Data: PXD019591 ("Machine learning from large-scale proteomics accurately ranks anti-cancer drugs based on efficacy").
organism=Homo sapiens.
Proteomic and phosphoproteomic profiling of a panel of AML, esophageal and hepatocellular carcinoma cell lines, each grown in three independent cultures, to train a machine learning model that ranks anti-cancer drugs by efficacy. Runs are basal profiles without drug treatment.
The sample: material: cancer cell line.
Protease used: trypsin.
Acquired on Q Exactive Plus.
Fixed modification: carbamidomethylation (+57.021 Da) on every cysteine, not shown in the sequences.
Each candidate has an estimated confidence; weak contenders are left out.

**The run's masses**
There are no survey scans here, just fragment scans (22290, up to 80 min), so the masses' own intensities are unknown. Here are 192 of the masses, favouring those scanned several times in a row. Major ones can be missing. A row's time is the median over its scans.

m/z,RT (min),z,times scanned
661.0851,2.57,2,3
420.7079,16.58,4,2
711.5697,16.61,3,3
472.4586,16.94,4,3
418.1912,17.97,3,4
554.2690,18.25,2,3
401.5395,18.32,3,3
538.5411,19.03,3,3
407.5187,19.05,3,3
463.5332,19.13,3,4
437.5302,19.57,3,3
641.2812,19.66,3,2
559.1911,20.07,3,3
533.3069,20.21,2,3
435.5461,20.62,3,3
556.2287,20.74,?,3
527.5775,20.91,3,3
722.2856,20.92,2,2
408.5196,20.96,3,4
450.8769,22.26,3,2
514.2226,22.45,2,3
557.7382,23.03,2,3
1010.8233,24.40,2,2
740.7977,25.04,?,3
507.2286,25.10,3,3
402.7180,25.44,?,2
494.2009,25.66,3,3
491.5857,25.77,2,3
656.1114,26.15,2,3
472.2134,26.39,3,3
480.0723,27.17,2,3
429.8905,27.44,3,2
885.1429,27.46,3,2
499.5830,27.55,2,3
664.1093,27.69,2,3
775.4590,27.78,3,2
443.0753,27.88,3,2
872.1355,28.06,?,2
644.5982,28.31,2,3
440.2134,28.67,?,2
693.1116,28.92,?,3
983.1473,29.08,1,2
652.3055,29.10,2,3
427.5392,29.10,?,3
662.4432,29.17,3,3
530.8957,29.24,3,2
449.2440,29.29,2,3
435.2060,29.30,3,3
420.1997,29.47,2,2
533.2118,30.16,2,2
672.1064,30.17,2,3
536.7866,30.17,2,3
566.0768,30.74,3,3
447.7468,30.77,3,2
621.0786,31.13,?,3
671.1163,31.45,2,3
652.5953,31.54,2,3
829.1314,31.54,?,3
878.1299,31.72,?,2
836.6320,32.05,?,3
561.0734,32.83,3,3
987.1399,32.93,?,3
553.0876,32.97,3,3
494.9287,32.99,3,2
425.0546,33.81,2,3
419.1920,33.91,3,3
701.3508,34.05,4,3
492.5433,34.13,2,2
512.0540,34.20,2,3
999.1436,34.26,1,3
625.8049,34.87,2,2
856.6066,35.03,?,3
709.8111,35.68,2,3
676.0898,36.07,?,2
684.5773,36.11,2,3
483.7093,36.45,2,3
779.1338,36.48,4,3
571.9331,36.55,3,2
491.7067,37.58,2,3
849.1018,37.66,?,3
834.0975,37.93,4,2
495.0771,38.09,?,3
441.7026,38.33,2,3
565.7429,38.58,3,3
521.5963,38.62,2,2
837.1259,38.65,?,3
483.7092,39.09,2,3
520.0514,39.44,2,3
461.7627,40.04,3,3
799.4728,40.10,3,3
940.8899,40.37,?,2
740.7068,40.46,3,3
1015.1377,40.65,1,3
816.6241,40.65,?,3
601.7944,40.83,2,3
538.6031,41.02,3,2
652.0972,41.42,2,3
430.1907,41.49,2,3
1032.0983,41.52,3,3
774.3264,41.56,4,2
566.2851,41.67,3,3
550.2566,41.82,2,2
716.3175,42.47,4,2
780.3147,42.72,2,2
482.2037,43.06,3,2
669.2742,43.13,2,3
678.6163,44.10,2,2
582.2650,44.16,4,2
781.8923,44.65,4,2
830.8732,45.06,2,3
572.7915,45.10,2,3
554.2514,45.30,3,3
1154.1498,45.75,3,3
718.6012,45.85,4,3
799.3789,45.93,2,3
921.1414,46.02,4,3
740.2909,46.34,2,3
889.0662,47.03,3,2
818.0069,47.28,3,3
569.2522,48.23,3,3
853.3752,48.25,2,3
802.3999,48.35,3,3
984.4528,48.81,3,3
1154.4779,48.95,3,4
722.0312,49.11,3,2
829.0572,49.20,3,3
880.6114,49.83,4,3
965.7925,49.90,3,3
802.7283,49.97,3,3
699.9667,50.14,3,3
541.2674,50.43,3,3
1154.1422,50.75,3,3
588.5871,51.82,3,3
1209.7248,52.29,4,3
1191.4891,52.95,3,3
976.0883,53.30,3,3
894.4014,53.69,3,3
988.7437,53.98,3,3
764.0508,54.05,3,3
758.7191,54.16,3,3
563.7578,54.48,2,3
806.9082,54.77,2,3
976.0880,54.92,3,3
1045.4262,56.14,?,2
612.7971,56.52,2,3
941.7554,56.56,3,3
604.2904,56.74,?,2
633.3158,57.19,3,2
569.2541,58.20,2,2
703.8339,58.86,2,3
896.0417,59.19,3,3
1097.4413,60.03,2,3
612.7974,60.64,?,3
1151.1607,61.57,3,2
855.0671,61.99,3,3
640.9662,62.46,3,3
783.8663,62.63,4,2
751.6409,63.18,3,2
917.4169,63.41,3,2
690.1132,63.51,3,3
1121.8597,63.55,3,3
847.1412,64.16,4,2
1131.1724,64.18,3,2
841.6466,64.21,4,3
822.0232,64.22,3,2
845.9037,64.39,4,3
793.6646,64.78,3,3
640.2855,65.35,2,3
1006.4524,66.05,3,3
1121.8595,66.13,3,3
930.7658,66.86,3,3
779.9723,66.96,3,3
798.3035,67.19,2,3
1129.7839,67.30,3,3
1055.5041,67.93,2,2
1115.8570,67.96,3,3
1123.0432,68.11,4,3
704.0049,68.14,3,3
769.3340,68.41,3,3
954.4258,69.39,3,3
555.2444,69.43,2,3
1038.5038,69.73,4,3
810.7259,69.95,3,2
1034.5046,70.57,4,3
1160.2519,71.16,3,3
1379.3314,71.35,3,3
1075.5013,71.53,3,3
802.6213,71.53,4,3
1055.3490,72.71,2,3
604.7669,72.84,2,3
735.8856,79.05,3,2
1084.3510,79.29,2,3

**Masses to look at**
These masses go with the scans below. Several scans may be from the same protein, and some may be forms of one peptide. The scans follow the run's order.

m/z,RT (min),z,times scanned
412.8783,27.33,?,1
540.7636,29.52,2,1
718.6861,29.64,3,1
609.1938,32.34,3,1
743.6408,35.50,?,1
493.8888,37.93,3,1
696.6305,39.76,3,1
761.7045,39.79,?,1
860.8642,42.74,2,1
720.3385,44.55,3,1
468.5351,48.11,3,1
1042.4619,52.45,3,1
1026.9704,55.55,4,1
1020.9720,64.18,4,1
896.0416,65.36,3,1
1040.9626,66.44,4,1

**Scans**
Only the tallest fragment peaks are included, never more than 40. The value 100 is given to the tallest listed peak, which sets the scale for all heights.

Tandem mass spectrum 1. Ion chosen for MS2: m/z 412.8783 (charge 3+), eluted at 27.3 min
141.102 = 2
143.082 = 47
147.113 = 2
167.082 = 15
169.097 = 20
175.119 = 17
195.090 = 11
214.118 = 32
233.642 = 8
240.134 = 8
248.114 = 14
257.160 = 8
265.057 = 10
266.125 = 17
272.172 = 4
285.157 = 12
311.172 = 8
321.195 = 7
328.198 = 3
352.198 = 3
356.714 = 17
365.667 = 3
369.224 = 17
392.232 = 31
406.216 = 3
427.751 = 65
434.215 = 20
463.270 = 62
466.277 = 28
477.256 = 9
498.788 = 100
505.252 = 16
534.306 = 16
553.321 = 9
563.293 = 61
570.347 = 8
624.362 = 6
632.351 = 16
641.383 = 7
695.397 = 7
Peptide: AAAAAAAAAVS(ph)RR (very high)
Protein: E3 ubiquitin-protein ligase ZFP91 (ZFP91, Q96JP5)
Identified fragments: 498.79 is y11-H3PO4^2+ | 427.75 is y9-H3PO4^2+ | 463.27 is y10-H3PO4^2+ | 143.08 is b2 | 214.12 is b3 | 392.23 is y8-H3PO4^2+ | 175.12 is y1 | 356.71 is y7-H3PO4^2+ | 534.31 is y12-H3PO4^2+ | 285.16 is b4 | 257.16 is a4 | 570.35 is y5-H3PO4 | 321.20 is y6-H3PO4^2+ | 641.38 is y6-H3PO4

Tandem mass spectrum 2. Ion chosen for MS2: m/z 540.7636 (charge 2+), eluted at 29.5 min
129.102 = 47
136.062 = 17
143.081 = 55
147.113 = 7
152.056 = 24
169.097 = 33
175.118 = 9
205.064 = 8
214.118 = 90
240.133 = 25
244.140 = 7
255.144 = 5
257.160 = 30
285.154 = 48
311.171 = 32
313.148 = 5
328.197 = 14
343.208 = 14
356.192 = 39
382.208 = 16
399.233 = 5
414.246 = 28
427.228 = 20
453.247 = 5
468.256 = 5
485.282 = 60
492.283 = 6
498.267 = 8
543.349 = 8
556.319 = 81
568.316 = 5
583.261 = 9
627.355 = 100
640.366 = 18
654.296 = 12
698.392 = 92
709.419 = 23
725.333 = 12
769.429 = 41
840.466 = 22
Compared with scan 1, the neutral mass is about 156.10 Da lighter. Shared peaks include scan 1's b2, b3, b4 and y1.
Peptide: AAAAAAAAAVS(ph)R (very high)
Protein: E3 ubiquitin-protein ligase ZFP91 (ZFP91, Q96JP5)
Identified fragments: 627.36 is y7-H3PO4 | 698.39 is y8-H3PO4 | 214.12 is b3 | 556.32 is y6-H3PO4 | 485.28 is y5-H3PO4 | 143.08 is b2 | 285.15 is b4 | 769.43 is y9-H3PO4 | 356.19 is b5 | 257.16 is a4 | 414.25 is y4-H3PO4 | 840.47 is y10-H3PO4 | 427.23 is b6 | 343.21 is y3-H3PO4 | 328.20 is a5 | 725.33 is y7 | 654.30 is y6 | 175.12 is y1 | 583.26 is y5 | 498.27 is b7 | 244.14 is y2-H3PO4 | 399.23 is a6

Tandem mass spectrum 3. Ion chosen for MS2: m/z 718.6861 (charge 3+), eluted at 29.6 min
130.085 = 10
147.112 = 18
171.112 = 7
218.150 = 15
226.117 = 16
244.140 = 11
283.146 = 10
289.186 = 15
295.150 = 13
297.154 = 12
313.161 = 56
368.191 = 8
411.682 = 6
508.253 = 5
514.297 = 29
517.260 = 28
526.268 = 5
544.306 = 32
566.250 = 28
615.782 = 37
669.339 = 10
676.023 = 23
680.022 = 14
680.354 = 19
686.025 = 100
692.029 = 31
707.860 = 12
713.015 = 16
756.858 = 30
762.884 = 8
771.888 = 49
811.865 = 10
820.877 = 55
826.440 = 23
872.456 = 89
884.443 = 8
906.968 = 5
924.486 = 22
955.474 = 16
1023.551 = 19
Peptide: RSS(ph)PSARPPDVPGQQPQAAK (very high)
Protein: E3 ubiquitin-protein ligase ZFP91 (ZFP91, Q96JP5)
Identified fragments: 686.03 is prec-H3PO4^3+ | 872.46 is y17^2+ | 313.16 is b3-H3PO4 | 820.88 is b15^2+ | 771.89 is b15-H3PO4^2+ | 615.78 is b11^2+ | 514.30 is y5 | 517.26 is b10-H3PO4^2+ | 566.25 is b10^2+ | 924.49 is y9 | 1023.55 is y10 | 147.11 is y1 | 955.47 is b19-H3PO4^2+ | 713.02 is prec-NH3^3+ | 226.12 is int. QP | 218.15 is y2 | 289.19 is y3 | 297.15 is int. PQA | 707.86 is b14-H3PO4^2+ | 244.14 is b2 | 130.09 is y1-NH3 | 811.87 is b15-H2O^2+ | 884.44 is b17-H3PO4^2+ | 368.19 is int. PQAA | 411.68 is b7^2+ | 906.97 is y18-H3PO4^2+ | 508.25 is int. PGQQP

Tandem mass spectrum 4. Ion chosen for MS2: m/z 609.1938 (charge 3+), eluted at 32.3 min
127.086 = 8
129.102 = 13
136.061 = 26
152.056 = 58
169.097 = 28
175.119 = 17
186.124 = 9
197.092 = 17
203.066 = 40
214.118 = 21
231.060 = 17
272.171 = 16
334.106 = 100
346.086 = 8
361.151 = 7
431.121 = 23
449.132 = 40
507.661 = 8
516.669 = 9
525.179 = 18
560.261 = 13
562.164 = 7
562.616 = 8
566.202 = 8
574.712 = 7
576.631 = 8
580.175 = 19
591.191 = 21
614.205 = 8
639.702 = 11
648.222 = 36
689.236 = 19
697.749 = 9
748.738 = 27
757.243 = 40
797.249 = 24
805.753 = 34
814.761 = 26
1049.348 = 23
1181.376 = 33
Peptide: VNGDDHHEEDMDMS(ph)D (very high)
Protein: Serine/arginine-rich splicing factor 11 (SRSF11, Q05519)
Identified fragments: 334.11 is y3-H3PO4 | 449.13 is y4-H3PO4 | 203.07 is y2-H3PO4 | 814.76 is y14-H3PO4^2+ | 214.12 is b2 | 580.18 is y5-H3PO4 | 689.24 is b12-NH3^2+ | 197.09 is b2-NH3 | 186.12 is a2 | 697.75 is b12^2+ | 614.21 is y10-H3PO4^2+ | 566.20 is b10-NH3^2+ | 574.71 is b10^2+

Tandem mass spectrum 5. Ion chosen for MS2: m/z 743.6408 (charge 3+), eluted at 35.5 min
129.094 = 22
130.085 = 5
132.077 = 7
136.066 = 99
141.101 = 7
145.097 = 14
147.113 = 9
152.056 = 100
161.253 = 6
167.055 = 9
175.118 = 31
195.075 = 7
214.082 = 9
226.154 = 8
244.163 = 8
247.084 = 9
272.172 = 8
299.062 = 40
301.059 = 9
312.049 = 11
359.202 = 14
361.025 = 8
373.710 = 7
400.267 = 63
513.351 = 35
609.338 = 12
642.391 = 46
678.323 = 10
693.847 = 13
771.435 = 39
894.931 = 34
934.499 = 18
Peptide: T(ph)ASETRS(ph)EGSEYEEIPKR (very low) or T(ph)AS(ph)ETRSEGSEYEEIPKR (very low) or T(ph)ASETRSEGS(ph)EYEEIPKR (very low) or TAS(ph)ETRS(ph)EGSEYEEIPKR (very low)
The site of the modification is ambiguous.
Protein: Protein PRRC2A (PRRC2A, P48634), if the peptide is right
Identified fragments (best match): 400.27 is y3 | 642.39 is y5 | 771.44 is y6 | 513.35 is y4 | 175.12 is y1 | 934.50 is y7

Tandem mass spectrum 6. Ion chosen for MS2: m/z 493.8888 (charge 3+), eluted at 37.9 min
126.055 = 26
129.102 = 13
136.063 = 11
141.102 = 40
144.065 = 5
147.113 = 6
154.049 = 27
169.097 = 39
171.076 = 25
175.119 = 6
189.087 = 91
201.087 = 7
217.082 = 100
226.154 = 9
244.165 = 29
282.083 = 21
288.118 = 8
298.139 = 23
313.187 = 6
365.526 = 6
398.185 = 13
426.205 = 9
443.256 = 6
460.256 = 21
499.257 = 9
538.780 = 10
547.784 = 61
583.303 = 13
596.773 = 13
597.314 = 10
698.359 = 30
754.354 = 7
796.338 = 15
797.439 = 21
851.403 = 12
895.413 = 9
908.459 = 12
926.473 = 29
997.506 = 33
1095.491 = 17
Peptide: SEAPAEVTHFS(ph)PK (very high)
Protein: Tetratricopeptide repeat protein 33 (TTC33, Q6PID6)
Identified fragments: 217.08 is b2 | 189.09 is a2 | 547.78 is y10-H3PO4^2+ | 141.10 is int. AP-CO | 169.10 is int. AP | 997.51 is y9-H3PO4 | 698.36 is y6-H3PO4 | 244.17 is y2 | 926.47 is y8-H3PO4 | 298.14 is int. EAP | 460.26 is y4-H3PO4 | 1095.49 is y9 | 796.34 is y6 | 129.10 is y1-H2O | 398.19 is y10^3+ | 596.77 is y10^2+ | 583.30 is y11-H3PO4^2+ | 597.31 is y5-H3PO4 | 226.15 is y2-H2O | 895.41 is y7 | 499.26 is y9-H3PO4^2+ | 288.12 is b3 | 201.09 is int. EA | 147.11 is y1 | 313.19 is y3-H3PO4

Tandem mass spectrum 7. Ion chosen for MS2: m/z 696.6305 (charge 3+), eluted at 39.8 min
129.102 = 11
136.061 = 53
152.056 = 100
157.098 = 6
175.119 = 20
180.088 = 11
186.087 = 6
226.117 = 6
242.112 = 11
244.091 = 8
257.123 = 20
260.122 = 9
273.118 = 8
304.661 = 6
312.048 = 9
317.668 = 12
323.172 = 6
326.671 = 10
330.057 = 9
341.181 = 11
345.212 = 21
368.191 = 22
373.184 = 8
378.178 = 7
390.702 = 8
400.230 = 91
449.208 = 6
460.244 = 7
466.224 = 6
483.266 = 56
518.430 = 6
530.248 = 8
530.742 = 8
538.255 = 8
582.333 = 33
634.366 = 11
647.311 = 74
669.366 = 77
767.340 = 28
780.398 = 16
Peptide: QGSITS(ph)PQANEQSVT(ph)PQR (moderate) or QGSIT(ph)SPQANEQSVT(ph)PQR (very low) or QGS(ph)ITSPQANEQSVT(ph)PQR (very low)
The site of the modification is ambiguous.
Protein: Serine/arginine repetitive matrix protein 2 (SRRM2, Q9UQ35)
Identified fragments (best match): 400.23 is y3 | 669.37 is y6-H3PO4 | 483.27 is y4-H3PO4 | 582.33 is y5-H3PO4 | 767.34 is y6 | 368.19 is b4-H2O | 175.12 is y1 | 244.09 is int. NE | 273.12 is b3 | 226.12 is int. PQ | 186.09 is b2

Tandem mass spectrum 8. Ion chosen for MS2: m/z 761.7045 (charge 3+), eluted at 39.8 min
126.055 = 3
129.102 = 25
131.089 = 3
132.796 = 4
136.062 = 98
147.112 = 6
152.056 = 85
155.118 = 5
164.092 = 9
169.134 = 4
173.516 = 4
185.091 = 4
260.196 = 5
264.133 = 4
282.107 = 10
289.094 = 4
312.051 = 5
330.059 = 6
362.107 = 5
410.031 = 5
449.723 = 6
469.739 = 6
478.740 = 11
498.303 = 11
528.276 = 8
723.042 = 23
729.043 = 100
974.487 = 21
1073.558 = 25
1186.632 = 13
Peptide: RLIDSSGSASVLTHS(ph)SSGNSLK (very low) or RLIDSSGSASVLTHSS(ph)SGNSLK (very low) or RLIDSSGSASVLTHSSS(ph)GNSLK (very low) or RLIDSSGSASVLTHSSSGNS(ph)LK (very low)
The site of the modification is ambiguous.
Protein: Oxysterol-binding protein-related protein 9 (OSBPL9, Q96SU4)
Identified fragments (best match): 729.04 is prec-H3PO4^3+ | 129.10 is y1-H2O | 1073.56 is b11 | 974.49 is b10 | 1186.63 is b12 | 498.30 is b4 | 478.74 is b10-H2O^2+ | 528.28 is b11-H2O^2+ | 449.72 is y9-H3PO4^2+ | 147.11 is y1 | 260.20 is y2

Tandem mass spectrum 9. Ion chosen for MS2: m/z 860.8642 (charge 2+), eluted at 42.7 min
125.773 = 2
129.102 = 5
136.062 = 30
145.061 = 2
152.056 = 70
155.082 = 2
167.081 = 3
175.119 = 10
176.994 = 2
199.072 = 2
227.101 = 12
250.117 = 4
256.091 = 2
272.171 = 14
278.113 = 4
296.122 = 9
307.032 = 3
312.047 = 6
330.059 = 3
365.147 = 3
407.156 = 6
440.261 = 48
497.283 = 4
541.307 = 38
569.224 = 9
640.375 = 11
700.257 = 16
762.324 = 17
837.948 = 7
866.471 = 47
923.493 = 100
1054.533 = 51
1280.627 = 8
Peptide: GSES(ph)PEMGPEVTPAPR (very high)
Protein: DNA-binding protein RFX5 (RFX5, P48382)
Identified fragments: 923.49 is y9 | 1054.53 is y10 | 440.26 is y4 | 866.47 is y8 | 541.31 is y5 | 700.26 is b7-H3PO4 | 272.17 is y2 | 227.10 is int. PE | 640.38 is y6 | 175.12 is y1 | 569.22 is b6-H3PO4 | 1280.63 is y12 | 256.09 is b3-H2O | 155.08 is int. GP | 145.06 is b2

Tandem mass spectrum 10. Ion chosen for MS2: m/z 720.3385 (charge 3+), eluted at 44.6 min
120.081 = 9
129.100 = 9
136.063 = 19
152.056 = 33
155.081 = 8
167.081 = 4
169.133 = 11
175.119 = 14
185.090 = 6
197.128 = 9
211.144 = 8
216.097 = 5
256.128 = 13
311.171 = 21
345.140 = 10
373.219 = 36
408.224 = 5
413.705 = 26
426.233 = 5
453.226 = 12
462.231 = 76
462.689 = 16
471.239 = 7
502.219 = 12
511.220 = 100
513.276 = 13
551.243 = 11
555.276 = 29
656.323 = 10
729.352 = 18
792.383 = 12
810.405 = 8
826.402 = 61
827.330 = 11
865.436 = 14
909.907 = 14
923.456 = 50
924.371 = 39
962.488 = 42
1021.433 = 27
Peptide: ATTPLSQEPVNPPSEAS(ph)PTR (high)
Protein: Serine/arginine repetitive matrix protein 2 (SRRM2, Q9UQ35)
Identified fragments: 511.22 is y9^2+ | 462.23 is y9-H3PO4^2+ | 826.40 is y8-H3PO4 | 923.46 is y9-H3PO4 | 924.37 is y8 | 373.22 is y3 | 555.28 is int. PLSQE | 1021.43 is y9 | 413.71 is y8-H3PO4^2+ | 311.17 is int. PVN | 729.35 is y7-H3PO4 | 462.69 is y8^2+ | 175.12 is y1 | 256.13 is b3-H2O | 513.28 is y5-H3PO4 | 502.22 is y9-H2O^2+ | 827.33 is y7 | 169.13 is int. PV-CO | 345.14 is int. SQE | 197.13 is int. PV | 810.41 is b8-H2O | 155.08 is b2-H2O | 211.14 is int. PL | 185.09 is int. PS | 426.23 is int. PLSQ | 216.10 is int. SQ | 408.22 is int. PVNP | 167.08 is int. PS-H2O

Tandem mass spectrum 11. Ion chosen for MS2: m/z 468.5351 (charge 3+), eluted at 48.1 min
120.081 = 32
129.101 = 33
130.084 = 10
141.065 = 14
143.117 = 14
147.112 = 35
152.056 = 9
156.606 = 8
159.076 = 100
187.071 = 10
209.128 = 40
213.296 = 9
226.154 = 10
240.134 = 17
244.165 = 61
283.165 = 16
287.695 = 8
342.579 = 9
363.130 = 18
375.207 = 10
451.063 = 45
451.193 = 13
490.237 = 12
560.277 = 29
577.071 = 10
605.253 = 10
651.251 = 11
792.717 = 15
Peptide: DAGLS(ph)FKDDMPK (very high)
Protein: Pre-mRNA-splicing factor RBM22 (RBM22, Q9NW64)
Identified fragments: 159.08 is a2 | 244.17 is y2 | 147.11 is y1 | 129.10 is y1-H2O | 120.08 is imm(F) | 560.28 is y10-H3PO4^2+ | 490.24 is y4 | 187.07 is b2 | 130.08 is y1-NH3 | 226.15 is y2-H2O | 375.21 is y3 | 605.25 is y5

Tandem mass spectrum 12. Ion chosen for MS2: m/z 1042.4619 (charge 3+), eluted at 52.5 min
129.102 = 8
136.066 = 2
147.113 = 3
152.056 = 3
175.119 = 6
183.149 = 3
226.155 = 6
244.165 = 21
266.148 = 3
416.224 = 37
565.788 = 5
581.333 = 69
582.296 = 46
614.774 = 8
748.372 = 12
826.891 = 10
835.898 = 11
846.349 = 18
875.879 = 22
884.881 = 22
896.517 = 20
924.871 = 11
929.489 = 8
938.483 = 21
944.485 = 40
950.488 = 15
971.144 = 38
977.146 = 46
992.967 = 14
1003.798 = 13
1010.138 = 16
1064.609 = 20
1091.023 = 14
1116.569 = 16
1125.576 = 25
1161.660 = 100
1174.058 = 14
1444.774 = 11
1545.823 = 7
Peptide: SATRPS(ph)PS(ph)PERS(ph)STGPEPPAPTPLLAER (low) or SATRPS(ph)PS(ph)PERSS(ph)TGPEPPAPTPLLAER (very low) or SATRPS(ph)PS(ph)PERSST(ph)GPEPPAPTPLLAER (very low)
The site of the modification is ambiguous.
Protein: Serine/arginine repetitive matrix protein 2 (SRRM2, Q9UQ35)
Identified fragments (best match): 1161.66 is y11 | 581.33 is y11^2+ | 582.30 is b6-H3PO4 | 416.22 is b4 | 896.52 is y8 | 1064.61 is y10 | 846.35 is b8-H3PO4 | 1444.77 is y14 | 614.77 is b11-H3PO4^2+ | 929.49 is y18-H3PO4^2+ | 1545.82 is y15 | 175.12 is y1 | 266.15 is int. PPA

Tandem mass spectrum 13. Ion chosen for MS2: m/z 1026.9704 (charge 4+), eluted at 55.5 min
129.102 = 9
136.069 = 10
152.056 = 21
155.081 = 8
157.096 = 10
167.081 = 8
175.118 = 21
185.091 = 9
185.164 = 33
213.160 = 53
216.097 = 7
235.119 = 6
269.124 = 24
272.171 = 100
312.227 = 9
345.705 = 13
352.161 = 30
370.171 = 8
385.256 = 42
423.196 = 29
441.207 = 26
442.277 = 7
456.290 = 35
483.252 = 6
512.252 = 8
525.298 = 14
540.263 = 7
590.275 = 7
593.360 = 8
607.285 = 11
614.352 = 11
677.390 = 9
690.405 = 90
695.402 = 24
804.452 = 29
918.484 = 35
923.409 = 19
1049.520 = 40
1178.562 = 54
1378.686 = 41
Peptide: IVVGSS(ph)VAPGNTAPSPSSPTS(ph)PTSDATTSLEMNNPHAIPR (very low) or IVVGSSVAPGNTAPS(ph)PSSPTS(ph)PTSDATTSLEMNNPHAIPR (very low) or IVVGSS(ph)VAPGNTAPSPSS(ph)PTSPTSDATTSLEMNNPHAIPR (very low) or IVVGS(ph)SVAPGNTAPSPSSPTS(ph)PTSDATTSLEMNNPHAIPR (very low)
The site of the modification is ambiguous.
Protein: Protein numb homolog (NUMB, P49757), if the peptide is right
Identified fragments (best match): 272.17 is y2 | 690.41 is y6 | 1178.56 is y10 | 213.16 is b2 | 385.26 is y3 | 1378.69 is y12 | 1049.52 is y9 | 918.48 is y8 | 185.16 is a2 | 804.45 is y7 | 441.21 is int. PGNTA | 695.40 is b8-H3PO4 | 269.12 is int. PGN | 175.12 is y1 | 525.30 is b6-H3PO4 | 345.71 is y6^2+ | 157.10 is int. VG | 312.23 is b3 | 129.10 is int. VG-CO | 185.09 is int. PS | 593.36 is y5 | 370.17 is int. PGNT | 167.08 is int. PS-H2O | 155.08 is int. PG | 216.10 is int. NT | 235.12 is int. PH

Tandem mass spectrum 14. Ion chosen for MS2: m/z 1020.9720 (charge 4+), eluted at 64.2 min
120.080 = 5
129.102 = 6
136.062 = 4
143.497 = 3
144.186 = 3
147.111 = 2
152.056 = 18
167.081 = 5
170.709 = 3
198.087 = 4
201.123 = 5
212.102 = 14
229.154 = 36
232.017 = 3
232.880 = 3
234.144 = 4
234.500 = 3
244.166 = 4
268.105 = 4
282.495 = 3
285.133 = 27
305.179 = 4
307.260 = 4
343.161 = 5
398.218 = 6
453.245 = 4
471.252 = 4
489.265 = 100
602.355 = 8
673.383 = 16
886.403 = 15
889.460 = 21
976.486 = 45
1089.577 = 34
Peptide: FHINWEDNTEKLEDAESS(ph)NPNLQSLLSTDALPSASK (very low) or FHINWEDNTEKLEDAES(ph)SNPNLQSLLSTDALPSASK (very low) or FHINWEDNTEKLEDAESSNPNLQS(ph)LLSTDALPSASK (very low)
The site of the modification is ambiguous.
Protein: Histone chaperone ASF1A (ASF1A, Q9Y294)
Identified fragments (best match): 489.27 is y5 | 976.49 is y10 | 1089.58 is y11 | 285.13 is b2 | 889.46 is y9 | 673.38 is y7 | 886.40 is b14^2+ | 212.10 is int. NP | 602.36 is y6 | 129.10 is y1-H2O | 398.22 is b3 | 120.08 is imm(F) | 343.16 is int. PSAS | 201.12 is int. SL | 305.18 is y3 | 471.25 is y5-H2O | 234.14 is y2 | 453.25 is int. PNLQ | 147.11 is y1

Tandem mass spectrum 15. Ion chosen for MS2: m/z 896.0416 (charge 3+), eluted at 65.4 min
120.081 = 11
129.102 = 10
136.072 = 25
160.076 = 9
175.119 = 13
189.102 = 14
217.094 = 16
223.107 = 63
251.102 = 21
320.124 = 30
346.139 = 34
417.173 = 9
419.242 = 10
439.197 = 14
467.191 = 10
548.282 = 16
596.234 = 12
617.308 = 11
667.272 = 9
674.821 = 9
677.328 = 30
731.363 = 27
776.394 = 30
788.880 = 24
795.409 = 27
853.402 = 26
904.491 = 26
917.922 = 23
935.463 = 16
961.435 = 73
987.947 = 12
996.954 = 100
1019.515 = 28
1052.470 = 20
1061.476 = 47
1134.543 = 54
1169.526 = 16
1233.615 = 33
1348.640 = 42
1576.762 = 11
Peptide: SYS(ph)FEASEEDLDVDDKVEELMR (very high)
Protein: Homeobox-containing protein 1 (HMBOX1, Q6NT76)
Identified fragments: 996.95 is y17^2+ | 961.44 is y16^2+ | 223.11 is a2 | 1134.54 is y9 | 1061.48 is y18^2+ | 1348.64 is y11 | 1233.62 is y10 | 677.33 is y5 | 776.39 is y6 | 320.12 is b3-H3PO4 | 1019.52 is y8 | 731.36 is y12^2+ | 904.49 is y7 | 853.40 is y14^2+ | 788.88 is y13^2+ | 917.92 is y15^2+ | 251.10 is b2 | 1052.47 is y18-H2O^2+ | 1169.53 is y20-H3PO4^2+ | 548.28 is y4 | 175.12 is y1 | 987.95 is y17-H2O^2+ | 596.23 is b5-H3PO4 | 617.31 is y10^2+ | 1576.76 is y13 | 120.08 is imm(F) | 419.24 is y3 | 467.19 is b4-H3PO4 | 674.82 is y11^2+ | 667.27 is b6-H3PO4

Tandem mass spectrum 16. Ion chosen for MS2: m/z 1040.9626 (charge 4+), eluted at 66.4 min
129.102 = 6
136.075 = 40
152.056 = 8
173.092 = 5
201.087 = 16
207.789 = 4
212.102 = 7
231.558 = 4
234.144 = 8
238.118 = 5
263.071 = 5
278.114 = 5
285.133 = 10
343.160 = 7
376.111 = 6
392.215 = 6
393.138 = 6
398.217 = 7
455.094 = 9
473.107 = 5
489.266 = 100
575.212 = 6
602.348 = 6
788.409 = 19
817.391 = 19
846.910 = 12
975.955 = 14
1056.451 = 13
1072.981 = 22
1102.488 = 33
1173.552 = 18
Peptide: FHINWEDNTEKLEDAESSNPNLQS(ph)LLS(ph)TDALPSASK (very low) or FHINWEDNTEKLEDAESS(ph)NPNLQSLLS(ph)TDALPSASK (very low) or FHINWEDNTEKLEDAES(ph)SNPNLQSLLS(ph)TDALPSASK (very low) or FHINWEDNTEKLEDAESS(ph)NPNLQS(ph)LLSTDALPSASK (very low)
The site of the modification is ambiguous.
Protein: Histone chaperone ASF1A (ASF1A, Q9Y294), if the peptide is right
Identified fragments (best match): 489.27 is y5 | 788.41 is y8 | 1056.45 is b8 | 285.13 is b2 | 234.14 is y2 | 398.22 is b3 | 343.16 is int. PSAS | 392.22 is y4 | 602.35 is y6 | 129.10 is y1-H2O

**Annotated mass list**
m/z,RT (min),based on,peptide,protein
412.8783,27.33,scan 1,AAAAAAAAAVS(ph)RR,ZFP91
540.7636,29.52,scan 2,AAAAAAAAAVS(ph)R,ZFP91
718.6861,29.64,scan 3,RSS(ph)PSARPPDVPGQQPQAAK,ZFP91
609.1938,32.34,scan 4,VNGDDHHEEDMDMS(ph)D,SRSF11
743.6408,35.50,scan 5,T(ph)ASETRS(ph)EGSEYEEIPKR (only a guess),"PRRC2A, if the peptide is right"
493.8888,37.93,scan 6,SEAPAEVTHFS(ph)PK,TTC33
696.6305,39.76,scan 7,QGSITS(ph)PQANEQSVT(ph)PQR (site uncertain),SRRM2
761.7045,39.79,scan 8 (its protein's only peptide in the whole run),RLIDSSGSASVLTHS(ph)SSGNSLK (site uncertain),OSBPL9 (rests on one peptide)
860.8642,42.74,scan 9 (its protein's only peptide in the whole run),GSES(ph)PEMGPEVTPAPR,RFX5 (rests on one peptide)
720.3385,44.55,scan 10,ATTPLSQEPVNPPSEAS(ph)PTR,SRRM2
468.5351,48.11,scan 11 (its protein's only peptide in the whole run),DAGLS(ph)FKDDMPK,RBM22 (rests on one peptide)
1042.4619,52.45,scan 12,SATRPS(ph)PS(ph)PERS(ph)STGPEPPAPTPLLAER (site uncertain),SRRM2
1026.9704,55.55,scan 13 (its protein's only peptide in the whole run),IVVGSS(ph)VAPGNTAPSPSSPTS(ph)PTSDATTSLEMNNPHAIPR (only a guess),"NUMB, if the peptide is right (rests on one peptide)"
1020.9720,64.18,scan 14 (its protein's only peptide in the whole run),FHINWEDNTEKLEDAESS(ph)NPNLQSLLSTDALPSASK (site uncertain),ASF1A (rests on one peptide)
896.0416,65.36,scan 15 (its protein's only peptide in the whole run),SYS(ph)FEASEEDLDVDDKVEELMR,HMBOX1 (rests on one peptide)
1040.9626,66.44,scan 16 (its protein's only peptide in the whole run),FHINWEDNTEKLEDAESSNPNLQS(ph)LLS(ph)TDALPSASK (only a guess),"ASF1A, if the peptide is right (rests on one peptide)"

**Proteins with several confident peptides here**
- Scans 1, 2 and 3: 3 peptides of E3 ubiquitin-protein ligase ZFP91 (ZFP91, Q96JP5). These scans cover residues 59-71 and 81-100 of its 570 residues.
- Scans 7, 10 and 12: 3 peptides of Serine/arginine repetitive matrix protein 2 (SRRM2, Q9UQ35). These scans cover residues 346-373, 382-401 and 852-869 of its 2752 residues.